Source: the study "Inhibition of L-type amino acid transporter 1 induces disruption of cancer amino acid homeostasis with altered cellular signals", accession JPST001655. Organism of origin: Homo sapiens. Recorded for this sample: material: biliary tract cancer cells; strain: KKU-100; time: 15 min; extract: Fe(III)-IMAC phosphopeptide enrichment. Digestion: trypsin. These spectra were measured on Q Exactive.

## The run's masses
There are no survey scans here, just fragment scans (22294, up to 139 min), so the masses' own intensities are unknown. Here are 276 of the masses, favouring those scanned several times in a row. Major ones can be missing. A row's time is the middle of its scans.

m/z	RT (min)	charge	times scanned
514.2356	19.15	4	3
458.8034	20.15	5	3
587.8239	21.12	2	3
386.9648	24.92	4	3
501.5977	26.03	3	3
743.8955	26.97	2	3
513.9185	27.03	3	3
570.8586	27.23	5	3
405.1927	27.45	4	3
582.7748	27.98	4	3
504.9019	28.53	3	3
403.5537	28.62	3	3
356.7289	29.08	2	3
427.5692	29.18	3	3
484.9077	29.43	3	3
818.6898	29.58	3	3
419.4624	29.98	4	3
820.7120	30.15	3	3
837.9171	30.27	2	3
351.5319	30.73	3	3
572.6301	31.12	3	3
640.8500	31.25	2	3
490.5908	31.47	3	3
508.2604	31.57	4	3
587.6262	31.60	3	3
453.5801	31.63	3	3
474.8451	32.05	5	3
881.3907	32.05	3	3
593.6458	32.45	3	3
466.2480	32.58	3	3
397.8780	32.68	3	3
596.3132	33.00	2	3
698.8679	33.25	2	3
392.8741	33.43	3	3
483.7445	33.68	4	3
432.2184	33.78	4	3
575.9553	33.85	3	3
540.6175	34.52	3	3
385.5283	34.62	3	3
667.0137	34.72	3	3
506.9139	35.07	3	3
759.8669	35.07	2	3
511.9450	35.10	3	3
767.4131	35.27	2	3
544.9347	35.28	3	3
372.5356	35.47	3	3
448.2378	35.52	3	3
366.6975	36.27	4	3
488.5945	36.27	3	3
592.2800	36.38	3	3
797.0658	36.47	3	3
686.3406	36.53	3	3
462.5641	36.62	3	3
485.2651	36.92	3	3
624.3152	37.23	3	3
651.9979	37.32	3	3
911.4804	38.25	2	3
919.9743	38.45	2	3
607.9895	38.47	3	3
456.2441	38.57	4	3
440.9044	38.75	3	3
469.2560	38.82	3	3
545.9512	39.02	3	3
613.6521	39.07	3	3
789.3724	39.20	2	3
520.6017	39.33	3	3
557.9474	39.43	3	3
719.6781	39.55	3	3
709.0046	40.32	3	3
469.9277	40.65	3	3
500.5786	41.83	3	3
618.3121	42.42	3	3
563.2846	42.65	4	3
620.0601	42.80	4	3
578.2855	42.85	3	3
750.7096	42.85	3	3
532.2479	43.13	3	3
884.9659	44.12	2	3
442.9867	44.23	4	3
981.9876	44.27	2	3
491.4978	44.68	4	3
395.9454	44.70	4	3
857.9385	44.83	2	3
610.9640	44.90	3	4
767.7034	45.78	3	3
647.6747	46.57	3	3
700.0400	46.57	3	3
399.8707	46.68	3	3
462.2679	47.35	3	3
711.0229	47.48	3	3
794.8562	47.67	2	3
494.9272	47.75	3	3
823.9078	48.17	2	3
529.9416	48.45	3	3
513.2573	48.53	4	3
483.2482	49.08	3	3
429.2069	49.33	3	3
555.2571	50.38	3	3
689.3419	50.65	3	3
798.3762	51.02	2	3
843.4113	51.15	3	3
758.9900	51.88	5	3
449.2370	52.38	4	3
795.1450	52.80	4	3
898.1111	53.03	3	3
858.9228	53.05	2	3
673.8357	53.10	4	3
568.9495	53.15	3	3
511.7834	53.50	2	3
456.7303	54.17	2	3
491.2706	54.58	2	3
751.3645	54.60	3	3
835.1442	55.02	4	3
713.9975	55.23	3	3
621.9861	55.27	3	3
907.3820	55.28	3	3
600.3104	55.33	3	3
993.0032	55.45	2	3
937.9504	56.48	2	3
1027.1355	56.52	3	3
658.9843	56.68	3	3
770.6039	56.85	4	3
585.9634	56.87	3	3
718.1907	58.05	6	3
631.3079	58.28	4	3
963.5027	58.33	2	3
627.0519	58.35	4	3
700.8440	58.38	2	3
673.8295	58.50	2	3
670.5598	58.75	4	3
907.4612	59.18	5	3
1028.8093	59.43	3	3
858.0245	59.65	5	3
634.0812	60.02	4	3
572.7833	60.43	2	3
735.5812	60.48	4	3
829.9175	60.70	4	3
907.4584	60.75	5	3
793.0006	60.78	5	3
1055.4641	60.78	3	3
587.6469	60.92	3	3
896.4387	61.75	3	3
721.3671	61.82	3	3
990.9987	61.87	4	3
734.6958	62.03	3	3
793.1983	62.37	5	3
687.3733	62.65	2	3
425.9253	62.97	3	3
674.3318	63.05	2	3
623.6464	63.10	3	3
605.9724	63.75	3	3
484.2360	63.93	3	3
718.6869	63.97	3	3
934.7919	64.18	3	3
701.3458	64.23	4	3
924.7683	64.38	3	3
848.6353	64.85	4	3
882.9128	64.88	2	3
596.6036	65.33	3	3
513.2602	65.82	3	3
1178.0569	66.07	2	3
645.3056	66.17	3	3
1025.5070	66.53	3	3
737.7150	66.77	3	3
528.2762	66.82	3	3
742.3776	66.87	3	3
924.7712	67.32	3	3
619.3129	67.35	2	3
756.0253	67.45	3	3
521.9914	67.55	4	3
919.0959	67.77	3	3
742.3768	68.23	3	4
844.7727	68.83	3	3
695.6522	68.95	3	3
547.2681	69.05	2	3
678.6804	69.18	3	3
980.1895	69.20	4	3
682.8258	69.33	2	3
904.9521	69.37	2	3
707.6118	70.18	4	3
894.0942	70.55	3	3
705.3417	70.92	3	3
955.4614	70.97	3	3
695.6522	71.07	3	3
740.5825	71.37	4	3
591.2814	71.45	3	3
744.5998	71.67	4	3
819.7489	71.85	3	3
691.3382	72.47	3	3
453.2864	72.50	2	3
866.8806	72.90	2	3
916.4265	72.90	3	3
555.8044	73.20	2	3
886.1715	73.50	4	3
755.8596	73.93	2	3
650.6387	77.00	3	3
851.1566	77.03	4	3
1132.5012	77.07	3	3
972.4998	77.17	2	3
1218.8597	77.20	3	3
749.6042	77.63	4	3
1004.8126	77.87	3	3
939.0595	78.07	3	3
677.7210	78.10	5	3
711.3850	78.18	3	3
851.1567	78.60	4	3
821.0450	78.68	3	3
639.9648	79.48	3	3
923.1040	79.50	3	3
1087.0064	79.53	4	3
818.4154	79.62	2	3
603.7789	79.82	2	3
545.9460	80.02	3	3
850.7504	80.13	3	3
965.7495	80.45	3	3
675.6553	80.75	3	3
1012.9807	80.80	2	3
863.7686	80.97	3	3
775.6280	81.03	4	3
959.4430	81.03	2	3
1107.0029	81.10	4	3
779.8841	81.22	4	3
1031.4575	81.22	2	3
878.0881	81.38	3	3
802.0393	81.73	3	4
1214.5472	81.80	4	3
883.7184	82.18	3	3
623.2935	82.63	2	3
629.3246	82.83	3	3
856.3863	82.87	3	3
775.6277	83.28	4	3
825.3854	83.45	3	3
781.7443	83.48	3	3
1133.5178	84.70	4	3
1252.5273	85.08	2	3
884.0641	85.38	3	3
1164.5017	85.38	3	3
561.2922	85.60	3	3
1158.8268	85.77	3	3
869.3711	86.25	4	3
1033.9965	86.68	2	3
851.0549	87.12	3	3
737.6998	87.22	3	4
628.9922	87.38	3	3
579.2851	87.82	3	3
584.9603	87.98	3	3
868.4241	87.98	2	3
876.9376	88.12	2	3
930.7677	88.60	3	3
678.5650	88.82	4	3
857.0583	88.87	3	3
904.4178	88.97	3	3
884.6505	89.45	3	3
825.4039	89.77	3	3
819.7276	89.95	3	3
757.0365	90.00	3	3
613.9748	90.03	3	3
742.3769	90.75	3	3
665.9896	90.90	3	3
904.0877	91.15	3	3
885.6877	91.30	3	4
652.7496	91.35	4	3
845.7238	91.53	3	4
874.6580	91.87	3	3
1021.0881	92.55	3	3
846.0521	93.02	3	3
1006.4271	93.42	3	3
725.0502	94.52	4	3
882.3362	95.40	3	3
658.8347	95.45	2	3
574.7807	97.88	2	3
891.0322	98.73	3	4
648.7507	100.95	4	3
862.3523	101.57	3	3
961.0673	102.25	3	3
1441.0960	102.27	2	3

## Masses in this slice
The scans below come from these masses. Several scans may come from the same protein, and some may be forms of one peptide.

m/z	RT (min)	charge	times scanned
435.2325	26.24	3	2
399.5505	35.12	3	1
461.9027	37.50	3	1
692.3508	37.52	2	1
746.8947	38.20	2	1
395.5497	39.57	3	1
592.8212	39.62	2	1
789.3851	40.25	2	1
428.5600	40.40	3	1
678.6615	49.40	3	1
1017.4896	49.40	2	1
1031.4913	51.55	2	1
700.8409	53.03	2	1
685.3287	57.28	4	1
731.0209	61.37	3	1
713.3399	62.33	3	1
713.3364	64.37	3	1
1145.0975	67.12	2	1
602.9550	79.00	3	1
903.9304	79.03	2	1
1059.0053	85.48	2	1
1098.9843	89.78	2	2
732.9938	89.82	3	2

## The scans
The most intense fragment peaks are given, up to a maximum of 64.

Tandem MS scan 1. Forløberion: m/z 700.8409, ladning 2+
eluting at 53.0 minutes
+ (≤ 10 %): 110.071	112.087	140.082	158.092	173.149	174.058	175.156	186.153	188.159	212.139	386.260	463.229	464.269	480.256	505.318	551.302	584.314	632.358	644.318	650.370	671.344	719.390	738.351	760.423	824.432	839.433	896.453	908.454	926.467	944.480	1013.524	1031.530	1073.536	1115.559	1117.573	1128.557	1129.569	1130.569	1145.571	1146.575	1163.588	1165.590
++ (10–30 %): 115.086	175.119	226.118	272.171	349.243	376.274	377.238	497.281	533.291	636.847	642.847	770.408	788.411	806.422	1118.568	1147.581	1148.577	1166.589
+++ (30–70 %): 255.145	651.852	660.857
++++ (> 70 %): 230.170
First choice: (tmt)-FSS(ph)VSSPQPR
Certainty: 55%
Competing matches: (tmt)-FSSVS(ph)SPQPR, probability 30%; (tmt)-FSSVSS(ph)PQPR, probability 10%
These differ only in where the modification sits.
Peaks accounted for, assuming the first: 175.119 y1 | 272.171 y2 | 497.281 y4 | 584.314 y5 | 671.344 y6 | 770.408 y7 | 377.238 b1 | 464.269 b2 | 158.092 y1-NH3 | 255.145 y2-NH3 | 480.256 y4-NH3 | 839.433 y8-H3PO4 | 926.467 y9-H3PO4 | 533.291 b3-H3PO4 | 632.358 b4-H3PO4 | 719.390 b5-H3PO4 | 806.422 b6-H3PO4 | 1031.530 b8-H3PO4 | 349.243 a1 | 651.852 precursor-H3PO4²⁺ | 112.087 imm. R-NH3 | 230.170 whole tag

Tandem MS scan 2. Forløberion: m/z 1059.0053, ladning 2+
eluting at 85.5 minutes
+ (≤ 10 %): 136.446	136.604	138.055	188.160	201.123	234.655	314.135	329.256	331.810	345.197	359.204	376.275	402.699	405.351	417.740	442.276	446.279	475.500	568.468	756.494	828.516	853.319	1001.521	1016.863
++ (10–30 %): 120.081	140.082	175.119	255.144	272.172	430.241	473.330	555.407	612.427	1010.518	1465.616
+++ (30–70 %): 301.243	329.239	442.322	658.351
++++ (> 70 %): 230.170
First choice: (tmt)-VLLGFS(ph)SDESDVEASPR
Certainty: 60%
Competing matches: (tmt)-VLLGFSS(ph)DESDVEASPR, probability 25%; (tmt)-VLLGFSSDES(ph)DVEASPR, probability 15%
These differ only in where the modification sits.
Peaks accounted for, assuming the first: 175.119 y1 | 272.172 y2 | 359.204 y3 | 430.241 y4 | 658.351 y6 | 329.239 b1 | 442.322 b2 | 555.407 b3 | 612.427 b4 | 255.144 y2-NH3 | 828.516 b6-H3PO4 | 301.243 a1 | 120.081 imm. F | 230.170 whole tag

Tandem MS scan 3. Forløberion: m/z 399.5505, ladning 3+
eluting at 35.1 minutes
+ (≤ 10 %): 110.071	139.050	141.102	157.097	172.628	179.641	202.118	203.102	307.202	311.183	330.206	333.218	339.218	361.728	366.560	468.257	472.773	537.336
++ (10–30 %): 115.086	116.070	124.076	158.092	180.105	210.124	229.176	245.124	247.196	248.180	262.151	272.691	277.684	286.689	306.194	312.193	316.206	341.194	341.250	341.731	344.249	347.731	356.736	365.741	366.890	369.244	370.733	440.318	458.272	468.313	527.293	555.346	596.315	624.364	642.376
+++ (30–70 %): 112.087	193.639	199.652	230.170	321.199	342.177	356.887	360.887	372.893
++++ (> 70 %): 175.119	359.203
First choice: (tmt)-RVSS(ph)VPSR
Certainty: 95%
Competing matches: none in contention
Peaks accounted for: 175.119 y1 | 262.151 y2 | 359.203 y3 | 180.105 y3²⁺ | 458.272 y4 | 193.639 b1²⁺ | 286.689 b3²⁺ | 158.092 y1-NH3 | 245.124 y2-NH3 | 341.194 y3-H2O | 342.177 y3-NH3 | 527.293 y5-H3PO4 | 468.313 b2-NH3 | 555.346 b3-NH3 | 277.684 b3-H2O²⁺ | 321.199 b4-H3PO4²⁺ | 370.733 b5-H3PO4²⁺ | 366.890 precursor-H3PO4³⁺ | 112.087 imm. R-NH3 | 230.170 whole tag

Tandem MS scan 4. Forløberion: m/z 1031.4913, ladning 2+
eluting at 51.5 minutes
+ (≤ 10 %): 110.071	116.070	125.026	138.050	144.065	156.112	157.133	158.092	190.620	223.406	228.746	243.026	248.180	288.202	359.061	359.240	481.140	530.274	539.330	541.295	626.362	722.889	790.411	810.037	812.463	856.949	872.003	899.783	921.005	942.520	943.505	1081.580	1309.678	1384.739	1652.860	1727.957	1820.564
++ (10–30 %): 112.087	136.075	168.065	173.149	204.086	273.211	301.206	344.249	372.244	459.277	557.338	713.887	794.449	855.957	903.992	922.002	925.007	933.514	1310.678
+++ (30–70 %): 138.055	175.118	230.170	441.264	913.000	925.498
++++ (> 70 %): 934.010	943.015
First choice: (tmt)-AASPYS(ph)QRPAS(ph)PTAIR
Certainty: 50%
Competing matches: (tmt)-AAS(ph)PYSQRPAS(ph)PTAIR, probability 35%; (tmt)-AASPY(ph)SQRPAS(ph)PTAIR, probability 5%
These differ only in where the modification sits.
Peaks accounted for, assuming the first: 175.118 y1 | 288.202 y2 | 359.240 y3 | 557.338 y5 | 301.206 b1 | 372.244 b2 | 459.277 b3 | 158.092 y1-NH3 | 539.330 y5-H2O | 626.362 y6-H3PO4 | 794.449 y8-H3PO4 | 441.264 b3-H2O | 273.211 a1 | 344.249 a2 | 112.087 imm. R-NH3 | 136.075 imm. Y | 230.170 whole tag

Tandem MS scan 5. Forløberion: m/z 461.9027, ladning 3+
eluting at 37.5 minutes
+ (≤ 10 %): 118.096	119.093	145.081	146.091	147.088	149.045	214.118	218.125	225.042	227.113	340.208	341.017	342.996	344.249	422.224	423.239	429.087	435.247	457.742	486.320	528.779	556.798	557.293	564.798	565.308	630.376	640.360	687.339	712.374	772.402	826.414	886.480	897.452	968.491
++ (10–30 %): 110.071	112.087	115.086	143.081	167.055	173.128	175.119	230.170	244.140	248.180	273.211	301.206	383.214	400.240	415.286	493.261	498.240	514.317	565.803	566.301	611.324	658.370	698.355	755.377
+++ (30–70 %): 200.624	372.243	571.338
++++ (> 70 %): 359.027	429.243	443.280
First choice: (tmt)-AAAAGSLDRS(ph)R
Certainty: 99%
Competing matches: none in contention
Peaks accounted for: 175.119 y1 | 301.206 b1 | 372.243 b2 | 443.280 b3 | 514.317 b4 | 571.338 b5 | 658.370 b6 | 886.480 b8 | 244.140 y2-H3PO4 | 400.240 y3-H3PO4 | 200.624 y3-H3PO4²⁺ | 772.402 y7-H3PO4 | 422.224 y8-H3PO4²⁺ | 457.742 y9-H3PO4²⁺ | 493.261 y10-H3PO4²⁺ | 640.360 b6-H2O | 273.211 a1 | 344.249 a2 | 415.286 a3 | 486.320 a4 | 630.376 a6 | 429.243 precursor-H3PO4³⁺ | 115.086 AA-CO internal | 143.081 AA internal | 214.118 AAA internal | 112.087 imm. R-NH3 | 230.170 whole tag

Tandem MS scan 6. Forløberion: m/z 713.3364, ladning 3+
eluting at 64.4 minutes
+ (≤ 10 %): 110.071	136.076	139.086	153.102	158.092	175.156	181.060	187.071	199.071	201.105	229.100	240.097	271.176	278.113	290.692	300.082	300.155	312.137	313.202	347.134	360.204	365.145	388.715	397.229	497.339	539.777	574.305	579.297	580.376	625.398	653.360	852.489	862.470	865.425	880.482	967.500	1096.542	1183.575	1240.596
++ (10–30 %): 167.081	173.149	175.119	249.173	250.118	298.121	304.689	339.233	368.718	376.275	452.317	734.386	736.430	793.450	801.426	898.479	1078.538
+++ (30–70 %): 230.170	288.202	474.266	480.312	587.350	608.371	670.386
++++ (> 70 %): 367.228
First choice: (tmt)-HLQQGSES(ph)PMM(ox)IGELR
Certainty: 85%
Competing matches: (tmt)-HLQQGSES(ph)PM(ox)MIGELR, probability 15%
These differ only in where the modification sits.
Peaks accounted for, assuming the first: 175.119 y1 | 288.202 y2 | 474.266 y4 | 587.350 y5 | 734.386 y6 | 865.425 y7 | 367.228 b1 | 480.312 b2 | 608.371 b3 | 304.689 b3²⁺ | 736.430 b4 | 368.718 b4²⁺ | 793.450 b5 | 397.229 b5²⁺ | 880.482 b6 | 158.092 y1-NH3 | 271.176 y2-NH3 | 670.386 y6-CH4SO | 801.426 y7-CH4SO | 898.479 y8-CH4SO | 360.204 b4-NH3²⁺ | 388.715 b5-NH3²⁺ | 862.470 b6-H2O | 1078.538 b8-H3PO4 | 539.777 b8-H3PO4²⁺ | 339.233 a1 | 452.317 a2 | 580.376 a3 | 852.489 a6 | 187.071 GE internal | 201.105 PM-CO internal | 229.100 PM internal | 300.155 IGE internal | 110.071 imm. H | 230.170 whole tag

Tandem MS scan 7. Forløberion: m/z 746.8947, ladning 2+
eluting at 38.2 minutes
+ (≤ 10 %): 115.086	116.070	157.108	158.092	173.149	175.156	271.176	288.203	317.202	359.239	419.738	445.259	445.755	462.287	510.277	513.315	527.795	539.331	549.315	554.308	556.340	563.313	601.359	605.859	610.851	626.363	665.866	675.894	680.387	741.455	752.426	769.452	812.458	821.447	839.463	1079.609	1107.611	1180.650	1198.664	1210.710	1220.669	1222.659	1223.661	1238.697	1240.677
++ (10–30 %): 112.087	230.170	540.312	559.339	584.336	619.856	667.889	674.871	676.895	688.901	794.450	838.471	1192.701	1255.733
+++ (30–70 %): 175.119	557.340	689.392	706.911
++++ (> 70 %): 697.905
First choice: (tmt)-SQRPAS(ph)PTAIR
Certainty: 99%
Competing matches: none in contention
Peaks accounted for: 175.119 y1 | 288.203 y2 | 359.239 y3 | 557.340 y5 | 317.202 b1 | 445.259 b2 | 601.359 b3 | 769.452 b5 | 157.108 y1-H2O | 158.092 y1-NH3 | 271.176 y2-NH3 | 539.331 y5-H2O | 540.312 y5-NH3 | 626.363 y6-H3PO4 | 794.450 y8-H3PO4 | 584.336 b3-NH3 | 752.426 b5-NH3 | 838.471 b6-H3PO4 | 419.738 b6-H3PO4²⁺ | 1107.611 b9-H3PO4 | 554.308 b9-H3PO4²⁺ | 610.851 b10-H3PO4²⁺ | 741.455 a5 | 697.905 precursor-H3PO4²⁺ | 112.087 imm. R-NH3 | 230.170 whole tag

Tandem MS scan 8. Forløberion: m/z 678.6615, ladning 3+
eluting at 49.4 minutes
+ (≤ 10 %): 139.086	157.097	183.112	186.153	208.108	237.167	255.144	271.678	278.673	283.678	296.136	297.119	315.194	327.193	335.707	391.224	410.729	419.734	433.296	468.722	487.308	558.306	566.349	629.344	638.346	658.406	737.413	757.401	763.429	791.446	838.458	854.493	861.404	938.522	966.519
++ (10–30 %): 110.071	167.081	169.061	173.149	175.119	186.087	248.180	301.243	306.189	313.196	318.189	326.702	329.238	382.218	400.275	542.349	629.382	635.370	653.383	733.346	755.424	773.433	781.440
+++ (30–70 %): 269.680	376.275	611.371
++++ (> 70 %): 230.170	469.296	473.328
First choice: (tmt)-VAS(ph)PSQGQVGSSS(ph)PK(tmt)
Certainty: 95%
Competing matches: none in contention
Peaks accounted for: 376.275 y1 | 473.328 y2 | 237.167 y2²⁺ | 329.238 b1 | 400.275 b2 | 542.349 y3-H3PO4 | 271.678 y3-H3PO4²⁺ | 629.382 y4-H3PO4 | 315.194 y4-H3PO4²⁺ | 773.433 y6-H3PO4 | 469.296 b3-H3PO4 | 566.349 b4-H3PO4 | 653.383 b5-H3PO4 | 733.346 b5-H2O | 781.440 b6-H3PO4 | 861.404 b6-H2O | 838.458 b7-H3PO4 | 966.519 b8-H3PO4 | 301.243 a1 | 157.097 VG internal | 186.087 QG internal | 230.170 whole tag

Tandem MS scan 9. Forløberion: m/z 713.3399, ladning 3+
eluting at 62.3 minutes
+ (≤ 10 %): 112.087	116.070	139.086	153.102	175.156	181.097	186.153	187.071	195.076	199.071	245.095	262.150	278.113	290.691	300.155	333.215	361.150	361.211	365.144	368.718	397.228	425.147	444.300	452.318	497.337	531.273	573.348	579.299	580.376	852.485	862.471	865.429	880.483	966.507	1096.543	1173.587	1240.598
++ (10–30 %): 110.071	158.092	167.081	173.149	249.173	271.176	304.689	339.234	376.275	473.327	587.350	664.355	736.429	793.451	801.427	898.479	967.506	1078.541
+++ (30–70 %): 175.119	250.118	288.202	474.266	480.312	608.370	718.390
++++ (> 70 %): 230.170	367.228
Same precursor as scan 6, but 2 min earlier. A modification may sit on another residue here, which would move the fragments between the two sites. Shared peaks include scan 6's b5, b5²⁺, b6, y1, y2, y4, y5 and y7.
First choice: (tmt)-HLQQGSES(ph)PM(ox)MIGELR
Certainty: 95%
Competing matches: none in contention
Peaks accounted for: 175.119 y1 | 288.202 y2 | 474.266 y4 | 587.350 y5 | 718.390 y6 | 865.429 y7 | 367.228 b1 | 480.312 b2 | 608.370 b3 | 304.689 b3²⁺ | 736.429 b4 | 368.718 b4²⁺ | 793.451 b5 | 397.228 b5²⁺ | 880.483 b6 | 158.092 y1-NH3 | 271.176 y2-NH3 | 801.427 y7-CH4SO | 898.479 y8-CH4SO | 862.471 b6-H2O | 1078.541 b8-H3PO4 | 339.234 a1 | 452.318 a2 | 580.376 a3 | 852.485 a6 | 187.071 GE internal | 245.095 PM(ox) internal | 300.155 IGE internal | 110.071 imm. H | 112.087 imm. R-NH3 | 230.170 whole tag

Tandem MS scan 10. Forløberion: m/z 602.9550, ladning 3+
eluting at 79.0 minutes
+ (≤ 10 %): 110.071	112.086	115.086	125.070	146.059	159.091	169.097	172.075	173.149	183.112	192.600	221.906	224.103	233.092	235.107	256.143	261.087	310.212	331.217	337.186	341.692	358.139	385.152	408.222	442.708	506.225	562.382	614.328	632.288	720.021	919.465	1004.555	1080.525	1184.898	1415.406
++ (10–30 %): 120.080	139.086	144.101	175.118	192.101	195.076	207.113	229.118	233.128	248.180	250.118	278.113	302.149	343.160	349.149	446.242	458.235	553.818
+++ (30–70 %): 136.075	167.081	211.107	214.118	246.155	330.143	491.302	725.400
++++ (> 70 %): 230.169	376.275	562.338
First choice: (ac)-SVNYAAGLS(ph)PYADK(tmt)
Certainty: 99%
Competing matches: none in contention
Peaks accounted for: 376.275 y1 | 491.302 y2 | 246.155 y2²⁺ | 562.338 y3 | 725.400 y4 | 229.118 b2 | 343.160 b3 | 506.225 b4 | 446.242 y6-H3PO4²⁺ | 1004.555 y7-H3PO4 | 211.107 b2-H2O | 207.113 YA-CO internal | 214.118 VN internal | 235.107 YA internal | 250.118 NY-CO internal | 278.113 NY internal | 349.149 NYA internal | 136.075 imm. Y | 230.169 whole tag

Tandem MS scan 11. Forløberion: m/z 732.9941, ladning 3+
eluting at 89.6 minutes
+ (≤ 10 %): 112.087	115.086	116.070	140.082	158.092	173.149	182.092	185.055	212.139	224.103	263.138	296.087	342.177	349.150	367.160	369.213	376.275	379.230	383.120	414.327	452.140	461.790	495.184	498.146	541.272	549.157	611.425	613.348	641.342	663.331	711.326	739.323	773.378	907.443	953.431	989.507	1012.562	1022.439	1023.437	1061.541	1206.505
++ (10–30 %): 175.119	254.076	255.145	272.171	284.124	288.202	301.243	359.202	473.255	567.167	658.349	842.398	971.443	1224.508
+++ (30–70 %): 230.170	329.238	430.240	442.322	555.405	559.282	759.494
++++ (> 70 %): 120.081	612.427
First choice: (tmt)-VLLGFSS(ph)DES(ph)DVEASPR
Certainty: 50%
Competing matches: (tmt)-VLLGFS(ph)SDES(ph)DVEASPR, probability 50%
These differ only in where the modification sits.
Peaks accounted for, assuming the first: 175.119 y1 | 272.171 y2 | 359.202 y3 | 430.240 y4 | 559.282 y5 | 658.349 y6 | 773.378 y7 | 329.238 b1 | 442.322 b2 | 555.405 b3 | 612.427 b4 | 759.494 b5 | 158.092 y1-NH3 | 255.145 y2-NH3 | 342.177 y3-NH3 | 541.272 y5-H2O | 842.398 y8-H3PO4 | 971.443 y9-H3PO4 | 301.243 a1 | 414.327 a2 | 112.087 imm. R-NH3 | 120.081 imm. F | 230.170 whole tag

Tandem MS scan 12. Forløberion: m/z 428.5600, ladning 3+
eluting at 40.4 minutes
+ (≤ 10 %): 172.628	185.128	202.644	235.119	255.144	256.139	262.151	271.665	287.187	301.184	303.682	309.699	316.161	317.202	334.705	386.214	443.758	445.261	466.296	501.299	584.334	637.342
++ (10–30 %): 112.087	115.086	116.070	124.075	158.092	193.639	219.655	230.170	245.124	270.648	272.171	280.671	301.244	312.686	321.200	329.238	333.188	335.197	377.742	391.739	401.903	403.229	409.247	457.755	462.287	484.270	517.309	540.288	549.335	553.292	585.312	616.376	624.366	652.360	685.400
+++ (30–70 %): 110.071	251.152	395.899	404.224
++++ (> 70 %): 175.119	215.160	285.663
First choice: (tmt)-RDS(ph)VLAASR
Certainty: 98%
Competing matches: none in contention
Peaks accounted for: 175.119 y1 | 262.151 y2 | 333.188 y3 | 404.224 y4 | 517.309 y5 | 616.376 y6 | 193.639 b1²⁺ | 501.299 b2 | 251.152 b2²⁺ | 158.092 y1-NH3 | 245.124 y2-NH3 | 316.161 y3-NH3 | 386.214 y4-H2O | 685.400 y7-H3PO4 | 484.270 b2-NH3 | 285.663 b3-H3PO4²⁺ | 335.197 b4-H3PO4²⁺ | 391.739 b5-H3PO4²⁺ | 395.899 precursor-H3PO4³⁺ | 185.128 LA internal | 112.087 imm. R-NH3 | 230.170 whole tag

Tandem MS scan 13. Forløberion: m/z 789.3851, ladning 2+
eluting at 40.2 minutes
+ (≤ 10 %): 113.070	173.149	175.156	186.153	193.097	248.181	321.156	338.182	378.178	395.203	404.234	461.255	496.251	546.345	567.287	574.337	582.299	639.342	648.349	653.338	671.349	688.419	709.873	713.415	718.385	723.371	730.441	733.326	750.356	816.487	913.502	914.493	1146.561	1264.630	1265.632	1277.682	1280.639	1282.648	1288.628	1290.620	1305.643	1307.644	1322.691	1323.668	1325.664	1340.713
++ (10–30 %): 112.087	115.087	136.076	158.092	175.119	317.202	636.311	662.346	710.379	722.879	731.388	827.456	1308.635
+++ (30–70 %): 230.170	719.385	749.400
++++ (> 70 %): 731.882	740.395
First choice: (tmt)-SSGLRNS(ph)ATGYR
Certainty: 98%
Competing matches: none in contention
Peaks accounted for: 175.119 y1 | 338.182 y2 | 395.203 y3 | 496.251 y4 | 567.287 y5 | 317.202 b1 | 404.234 b2 | 461.255 b3 | 574.337 b4 | 730.441 b5 | 158.092 y1-NH3 | 321.156 y2-NH3 | 378.178 y3-NH3 | 636.311 y6-H3PO4 | 750.356 y7-H3PO4 | 582.299 y11-H3PO4²⁺ | 713.415 b5-NH3 | 827.456 b6-NH3 | 913.502 b7-H3PO4 | 653.338 b11-H3PO4²⁺ | 546.345 a4 | 740.395 precursor-H3PO4²⁺ | 112.087 imm. R-NH3 | 136.076 imm. Y | 230.170 whole tag

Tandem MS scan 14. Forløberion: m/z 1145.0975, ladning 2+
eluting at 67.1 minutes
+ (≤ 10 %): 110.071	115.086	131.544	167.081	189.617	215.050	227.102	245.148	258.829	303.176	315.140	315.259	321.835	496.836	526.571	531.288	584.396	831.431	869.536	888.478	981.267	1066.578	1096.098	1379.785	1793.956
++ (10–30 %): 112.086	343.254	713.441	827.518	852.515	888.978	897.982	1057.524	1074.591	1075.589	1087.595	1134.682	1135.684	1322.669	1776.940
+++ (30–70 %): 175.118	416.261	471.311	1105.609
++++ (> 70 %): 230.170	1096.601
First choice: (tmt)-LQLERPVS(ph)PETQADLQR
Certainty: 99%
Competing matches: none in contention
Peaks accounted for: 175.118 y1 | 303.176 y2 | 416.261 y3 | 531.288 y4 | 831.431 y7 | 1057.524 y9 | 343.254 b1 | 471.311 b2 | 584.396 b3 | 713.441 b4 | 869.536 b5 | 1322.669 y12-H3PO4 | 852.515 b5-NH3 | 1134.682 b8-H3PO4 | 888.478 b14-H3PO4²⁺ | 315.259 a1 | 1096.098 precursor-H3PO4²⁺ | 227.102 PE internal | 112.086 imm. R-NH3 | 230.170 whole tag | 888.978 b14-H3PO4²⁺+i

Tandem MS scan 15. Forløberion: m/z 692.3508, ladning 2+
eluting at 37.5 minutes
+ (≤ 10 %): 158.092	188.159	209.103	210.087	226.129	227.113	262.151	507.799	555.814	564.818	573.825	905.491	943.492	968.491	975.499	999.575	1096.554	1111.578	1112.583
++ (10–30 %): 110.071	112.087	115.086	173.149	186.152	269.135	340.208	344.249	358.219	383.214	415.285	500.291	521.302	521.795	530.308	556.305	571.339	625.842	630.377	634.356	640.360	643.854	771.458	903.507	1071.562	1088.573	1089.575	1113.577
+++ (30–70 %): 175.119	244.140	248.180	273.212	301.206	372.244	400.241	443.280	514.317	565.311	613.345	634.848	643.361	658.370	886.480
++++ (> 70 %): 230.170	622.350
The same neutral mass as scan 5, at another charge and at about the same time. The peaks in common include scan 5's b1, b2, b3, b4, b5, b6, b8 and y1.
First choice: (tmt)-AAAAGSLDRS(ph)R
Certainty: 99%
Competing matches: none in contention
Peaks accounted for: 175.119 y1 | 301.206 b1 | 372.244 b2 | 443.280 b3 | 514.317 b4 | 571.339 b5 | 658.370 b6 | 771.458 b7 | 886.480 b8 | 521.795 b9²⁺ | 158.092 y1-NH3 | 244.140 y2-H3PO4 | 400.241 y3-H3PO4 | 640.360 b6-H2O | 556.305 b10-H3PO4²⁺ | 273.212 a1 | 344.249 a2 | 415.285 a3 | 630.377 a6 | 643.361 precursor-H3PO4²⁺ | 112.087 imm. R-NH3 | 230.170 whole tag

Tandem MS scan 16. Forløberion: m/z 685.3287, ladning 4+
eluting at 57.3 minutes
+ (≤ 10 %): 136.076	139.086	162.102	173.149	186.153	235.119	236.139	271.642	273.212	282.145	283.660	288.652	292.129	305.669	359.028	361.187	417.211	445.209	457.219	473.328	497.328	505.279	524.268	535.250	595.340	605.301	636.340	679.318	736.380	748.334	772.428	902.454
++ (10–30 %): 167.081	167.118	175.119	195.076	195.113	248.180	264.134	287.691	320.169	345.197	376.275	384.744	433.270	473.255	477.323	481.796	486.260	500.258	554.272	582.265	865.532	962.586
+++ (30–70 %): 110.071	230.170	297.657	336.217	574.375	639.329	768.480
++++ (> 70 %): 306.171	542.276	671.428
First choice: (tmt)-DQS(ph)PPPS(ph)PPPSYHPPPPPTK(tmt)
Certainty: 95%
Competing matches: none in contention
Peaks accounted for: 376.275 y1 | 477.323 y2 | 574.375 y3 | 287.691 y3²⁺ | 671.428 y4 | 336.217 y4²⁺ | 768.480 y5 | 384.744 y5²⁺ | 865.532 y6 | 433.270 y6²⁺ | 962.586 y7 | 481.796 y7²⁺ | 772.428 y12²⁺ | 345.197 b1 | 473.255 b2 | 542.276 b3-H3PO4 | 639.329 b4-H3PO4 | 736.380 b5-H3PO4 | 167.118 PP-CO internal | 195.113 PP internal | 235.119 HP internal | 264.134 PPS-H2O internal | 282.145 PPS internal | 445.209 PPSY internal | 582.265 PPSYH internal | 679.318 PPPSYH internal | 110.071 imm. H | 136.076 imm. Y | 230.170 whole tag

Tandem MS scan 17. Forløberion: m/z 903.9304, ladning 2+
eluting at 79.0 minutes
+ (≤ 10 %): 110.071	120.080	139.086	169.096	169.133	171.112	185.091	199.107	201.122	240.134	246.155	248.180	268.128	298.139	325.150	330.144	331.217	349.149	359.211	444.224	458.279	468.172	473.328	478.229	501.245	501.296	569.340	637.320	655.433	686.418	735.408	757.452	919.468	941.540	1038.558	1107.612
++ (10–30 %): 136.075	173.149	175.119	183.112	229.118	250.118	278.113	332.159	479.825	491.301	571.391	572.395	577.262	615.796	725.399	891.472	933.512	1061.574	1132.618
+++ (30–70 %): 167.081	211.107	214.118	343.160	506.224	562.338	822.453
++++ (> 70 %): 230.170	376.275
The same neutral mass as scan 10, at another charge and at about the same time. The peaks in common include scan 10's b2, b3, b4, y1, y2, y3 and y4.
First choice: (ac)-SVNYAAGLS(ph)PYADK(tmt)
Certainty: 99%
Competing matches: none in contention
Peaks accounted for: 376.275 y1 | 491.301 y2 | 562.338 y3 | 725.399 y4 | 822.453 y5 | 615.796 y9²⁺ | 229.118 b2 | 343.160 b3 | 506.224 b4 | 577.262 b5 | 891.472 y6-H3PO4 | 1061.574 y8-H3PO4 | 1132.618 y9-H3PO4 | 211.107 b2-H2O | 325.150 b3-H2O | 201.122 a2 | 478.229 a4 | 171.112 GL internal | 214.118 VN internal | 250.118 NY-CO internal | 278.113 NY internal | 332.159 PYA internal | 349.149 NYA internal | 136.075 imm. Y | 230.170 whole tag

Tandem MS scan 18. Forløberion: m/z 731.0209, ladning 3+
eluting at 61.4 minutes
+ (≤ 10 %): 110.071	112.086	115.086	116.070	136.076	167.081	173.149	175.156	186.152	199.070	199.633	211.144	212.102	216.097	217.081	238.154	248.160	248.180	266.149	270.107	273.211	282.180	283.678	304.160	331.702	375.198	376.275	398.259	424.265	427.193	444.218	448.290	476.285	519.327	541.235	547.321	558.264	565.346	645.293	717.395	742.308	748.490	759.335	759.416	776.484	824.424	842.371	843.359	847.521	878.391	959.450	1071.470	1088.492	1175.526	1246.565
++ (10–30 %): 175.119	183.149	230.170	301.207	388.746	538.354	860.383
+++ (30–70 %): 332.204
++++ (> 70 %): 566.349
First choice: (tmt)-APPAPLAASEVTNSNS(ph)AER
Certainty: 85%
Competing matches: none in contention
Peaks accounted for: 175.119 y1 | 304.160 y2 | 375.198 y3 | 301.207 b1 | 398.259 b2 | 566.349 b4 | 776.484 b6 | 847.521 b7 | 444.218 y4-H3PO4 | 558.264 y5-H3PO4 | 645.293 y6-H3PO4 | 759.335 y7-H3PO4 | 860.383 y8-H3PO4 | 959.450 y9-H3PO4 | 1088.492 y10-H3PO4 | 1175.526 y11-H3PO4 | 1246.565 y12-H3PO4 | 273.211 a1 | 538.354 a4 | 748.490 a6 | 183.149 PL-CO internal | 199.070 SE-H2O internal | 211.144 PL internal | 216.097 TN internal | 217.081 SE internal | 266.149 PPA internal | 282.180 APL internal | 476.285 PPAPL internal | 547.321 PPAPLA internal | 112.086 imm. R-NH3 | 230.170 whole tag

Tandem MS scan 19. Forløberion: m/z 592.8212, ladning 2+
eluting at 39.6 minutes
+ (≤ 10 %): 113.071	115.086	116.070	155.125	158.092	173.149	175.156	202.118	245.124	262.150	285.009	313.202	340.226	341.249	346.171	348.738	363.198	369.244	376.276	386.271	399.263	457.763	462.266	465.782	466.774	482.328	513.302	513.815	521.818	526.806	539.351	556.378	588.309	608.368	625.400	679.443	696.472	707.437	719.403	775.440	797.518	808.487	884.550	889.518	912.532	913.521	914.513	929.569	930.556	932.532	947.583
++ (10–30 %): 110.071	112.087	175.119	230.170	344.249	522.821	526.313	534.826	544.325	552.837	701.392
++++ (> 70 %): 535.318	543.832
First choice: (tmt)-RIGS(ph)VTSR
Certainty: 99%
Competing matches: none in contention
Peaks accounted for: 175.119 y1 | 262.150 y2 | 363.198 y3 | 462.266 y4 | 386.271 b1 | 556.378 b3 | 158.092 y1-NH3 | 245.124 y2-NH3 | 346.171 y3-NH3 | 588.309 y6-H3PO4 | 701.392 y7-H3PO4 | 482.328 b2-NH3 | 539.351 b3-NH3 | 625.400 b4-H3PO4 | 313.202 b4-H3PO4²⁺ | 543.832 precursor-H3PO4²⁺ | 112.087 imm. R-NH3 | 230.170 whole tag

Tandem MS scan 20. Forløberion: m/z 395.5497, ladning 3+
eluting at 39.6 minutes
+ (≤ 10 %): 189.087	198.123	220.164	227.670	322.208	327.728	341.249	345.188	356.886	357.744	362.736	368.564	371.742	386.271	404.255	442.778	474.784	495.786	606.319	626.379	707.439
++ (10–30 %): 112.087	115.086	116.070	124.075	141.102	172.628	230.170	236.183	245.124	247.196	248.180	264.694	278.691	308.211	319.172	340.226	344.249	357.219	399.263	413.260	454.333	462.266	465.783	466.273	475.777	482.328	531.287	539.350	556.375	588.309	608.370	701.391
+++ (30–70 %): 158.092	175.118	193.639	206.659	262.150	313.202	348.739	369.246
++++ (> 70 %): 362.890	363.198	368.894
Same neutral mass as scan 19, in a different charge state and at about the same time. The peaks in common include that scan's b1, b3, y1, y2, y3 and y4.
First choice: (tmt)-RIGS(ph)VTSR
Certainty: 99%
Competing matches: none in contention
Peaks accounted for: 175.118 y1 | 262.150 y2 | 363.198 y3 | 462.266 y4 | 386.271 b1 | 193.639 b1²⁺ | 556.375 b3 | 278.691 b3²⁺ | 158.092 y1-NH3 | 245.124 y2-NH3 | 345.188 y3-H2O | 531.287 y5-H3PO4 | 588.309 y6-H3PO4 | 701.391 y7-H3PO4 | 482.328 b2-NH3 | 539.350 b3-NH3 | 313.202 b4-H3PO4²⁺ | 362.736 b5-H3PO4²⁺ | 413.260 b6-H3PO4²⁺ | 362.890 precursor-H3PO4³⁺ | 189.087 TS internal | 112.087 imm. R-NH3 | 230.170 whole tag

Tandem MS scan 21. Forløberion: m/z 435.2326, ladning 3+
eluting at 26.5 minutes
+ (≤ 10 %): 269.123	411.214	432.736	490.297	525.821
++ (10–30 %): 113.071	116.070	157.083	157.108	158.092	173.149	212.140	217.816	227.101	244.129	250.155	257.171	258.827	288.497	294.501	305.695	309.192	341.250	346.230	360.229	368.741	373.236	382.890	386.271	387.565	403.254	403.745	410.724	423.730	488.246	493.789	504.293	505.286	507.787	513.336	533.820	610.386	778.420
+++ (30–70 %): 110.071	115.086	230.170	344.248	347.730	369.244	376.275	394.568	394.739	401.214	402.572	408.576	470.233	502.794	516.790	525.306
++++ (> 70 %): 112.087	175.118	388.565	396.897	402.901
First choice: (tmt)-RPPRS(ph)PER
Certainty: 99%
Competing matches: none in contention
Peaks accounted for: 175.118 y1 | 401.214 y3 | 386.271 b1 | 368.741 b4²⁺ | 157.108 y1-H2O | 158.092 y1-NH3 | 470.233 y4-H3PO4 | 410.724 y7-H3PO4²⁺ | 360.229 b4-NH3²⁺ | 403.254 b5-H3PO4²⁺ | 402.572 precursor-H3PO4³⁺ | 112.087 imm. R-NH3 | 230.170 whole tag

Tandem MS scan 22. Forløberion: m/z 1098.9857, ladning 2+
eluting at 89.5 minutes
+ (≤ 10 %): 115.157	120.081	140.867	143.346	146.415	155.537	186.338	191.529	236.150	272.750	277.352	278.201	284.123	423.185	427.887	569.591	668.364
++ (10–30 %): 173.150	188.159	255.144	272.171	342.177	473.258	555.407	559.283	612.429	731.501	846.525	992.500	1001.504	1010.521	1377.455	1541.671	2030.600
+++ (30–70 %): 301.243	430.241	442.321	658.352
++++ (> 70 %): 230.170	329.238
First choice: (tmt)-VLLGFSS(ph)DES(ph)DVEASPR
Certainty: 85%
Competing matches: (tmt)-VLLGFS(ph)S(ph)DESDVEASPR, probability 5%; (tmt)-VLLGFS(ph)SDES(ph)DVEASPR, probability 5%
These differ only in where the modification sits.
Peaks accounted for, assuming the first: 272.171 y2 | 430.241 y4 | 559.283 y5 | 658.352 y6 | 329.238 b1 | 442.321 b2 | 555.407 b3 | 612.429 b4 | 846.525 b6 | 255.144 y2-NH3 | 342.177 y3-NH3 | 301.243 a1 | 120.081 imm. F | 230.170 whole tag

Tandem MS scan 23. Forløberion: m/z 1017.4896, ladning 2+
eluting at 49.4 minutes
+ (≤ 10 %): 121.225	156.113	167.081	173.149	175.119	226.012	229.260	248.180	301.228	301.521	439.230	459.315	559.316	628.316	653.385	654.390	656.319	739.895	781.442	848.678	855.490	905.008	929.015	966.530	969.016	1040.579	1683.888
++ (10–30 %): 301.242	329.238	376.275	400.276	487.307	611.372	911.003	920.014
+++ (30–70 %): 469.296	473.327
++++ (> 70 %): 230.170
First choice: (tmt)-VAS(ph)PSQGQVGSSS(ph)PK(tmt)
Certainty: 35%
Competing matches: (tmt)-VASPS(ph)QGQVGSSS(ph)PK(tmt), probability 35%; (tmt)-VAS(ph)PSQGQVGS(ph)SSPK(tmt), probability 5%; (tmt)-VASPS(ph)QGQVGS(ph)SSPK(tmt), probability 5%
These differ only in where the modification sits.
Peaks accounted for, assuming the first: 376.275 y1 | 473.327 y2 | 329.238 b1 | 400.276 b2 | 469.296 b3-H3PO4 | 653.385 b5-H3PO4 | 781.442 b6-H3PO4 | 966.530 b8-H3PO4 | 301.242 a1 | 230.170 whole tag

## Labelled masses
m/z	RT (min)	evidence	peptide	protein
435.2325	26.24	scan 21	(tmt)-RPPRS(ph)PER	NHSL3
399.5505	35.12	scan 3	(tmt)-RVSS(ph)VPSR	PKP4
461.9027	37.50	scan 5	(tmt)-AAAAGSLDRS(ph)R	LEMD3
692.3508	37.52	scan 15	(tmt)-AAAAGSLDRS(ph)R	LEMD3
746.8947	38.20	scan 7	(tmt)-SQRPAS(ph)PTAIR	PKP4
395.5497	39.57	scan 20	(tmt)-RIGS(ph)VTSR	PKP4
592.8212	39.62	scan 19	(tmt)-RIGS(ph)VTSR	PKP4
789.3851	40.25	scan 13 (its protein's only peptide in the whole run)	(tmt)-SSGLRNS(ph)ATGYR	LNPEP (rests on one peptide)
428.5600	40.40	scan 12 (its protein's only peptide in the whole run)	(tmt)-RDS(ph)VLAASR	ITPR1 (rests on one peptide)
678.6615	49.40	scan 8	(tmt)-VAS(ph)PSQGQVGSSS(ph)PK(tmt)	PKP4
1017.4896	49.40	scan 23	(tmt)-VAS(ph)PSQGQVGSSS(ph)PK(tmt) (site uncertain)	PKP4
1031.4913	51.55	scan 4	(tmt)-AASPYS(ph)QRPAS(ph)PTAIR (site uncertain)	PKP4
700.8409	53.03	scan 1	(tmt)-FSS(ph)VSSPQPR (site uncertain)	NHSL3
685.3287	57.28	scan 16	(tmt)-DQS(ph)PPPS(ph)PPPSYHPPPPPTK(tmt)	NHSL3
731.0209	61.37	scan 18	(tmt)-APPAPLAASEVTNSNS(ph)AER	LEMD3
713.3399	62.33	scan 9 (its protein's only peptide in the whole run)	(tmt)-HLQQGSES(ph)PM(ox)MIGELR	USP24 (rests on one peptide)
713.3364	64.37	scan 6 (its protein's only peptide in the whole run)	(tmt)-HLQQGSES(ph)PMM(ox)IGELR (site uncertain)	USP24 (rests on one peptide)
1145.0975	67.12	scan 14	(tmt)-LQLERPVS(ph)PETQADLQR	NHSL3
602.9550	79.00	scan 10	(ac)-SVNYAAGLS(ph)PYADK(tmt)	SIRT6
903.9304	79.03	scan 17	(ac)-SVNYAAGLS(ph)PYADK(tmt)	SIRT6
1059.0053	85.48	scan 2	(tmt)-VLLGFS(ph)SDESDVEASPR (site uncertain)	LEMD3
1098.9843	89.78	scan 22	(tmt)-VLLGFSS(ph)DES(ph)DVEASPR (site uncertain)	LEMD3
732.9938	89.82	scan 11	(tmt)-VLLGFSS(ph)DES(ph)DVEASPR (site uncertain)	LEMD3

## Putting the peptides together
- Scans 1, 14, 16 and 21: 4 peptides of NHS-like protein 3 (NHSL3, Q9P206). These scans cover residues 337-346, 510-517, 667-686 and 922-938 of its 1035 residues.
- Scans 2, 5, 11, 15, 18 and 22: 3 peptides of Inner nuclear membrane protein Man1 (LEMD3, Q9Y2U8). These scans cover residues 135-151, 172-190 and 322-332 of its 911 residues.
- Scans 3, 4, 7, 8, 19, 20 and 23: 5 peptides of Plakophilin-4 (PKP4, Q99569). These scans cover residues 211-218, 271-294 and 325-339 of its 1192 residues.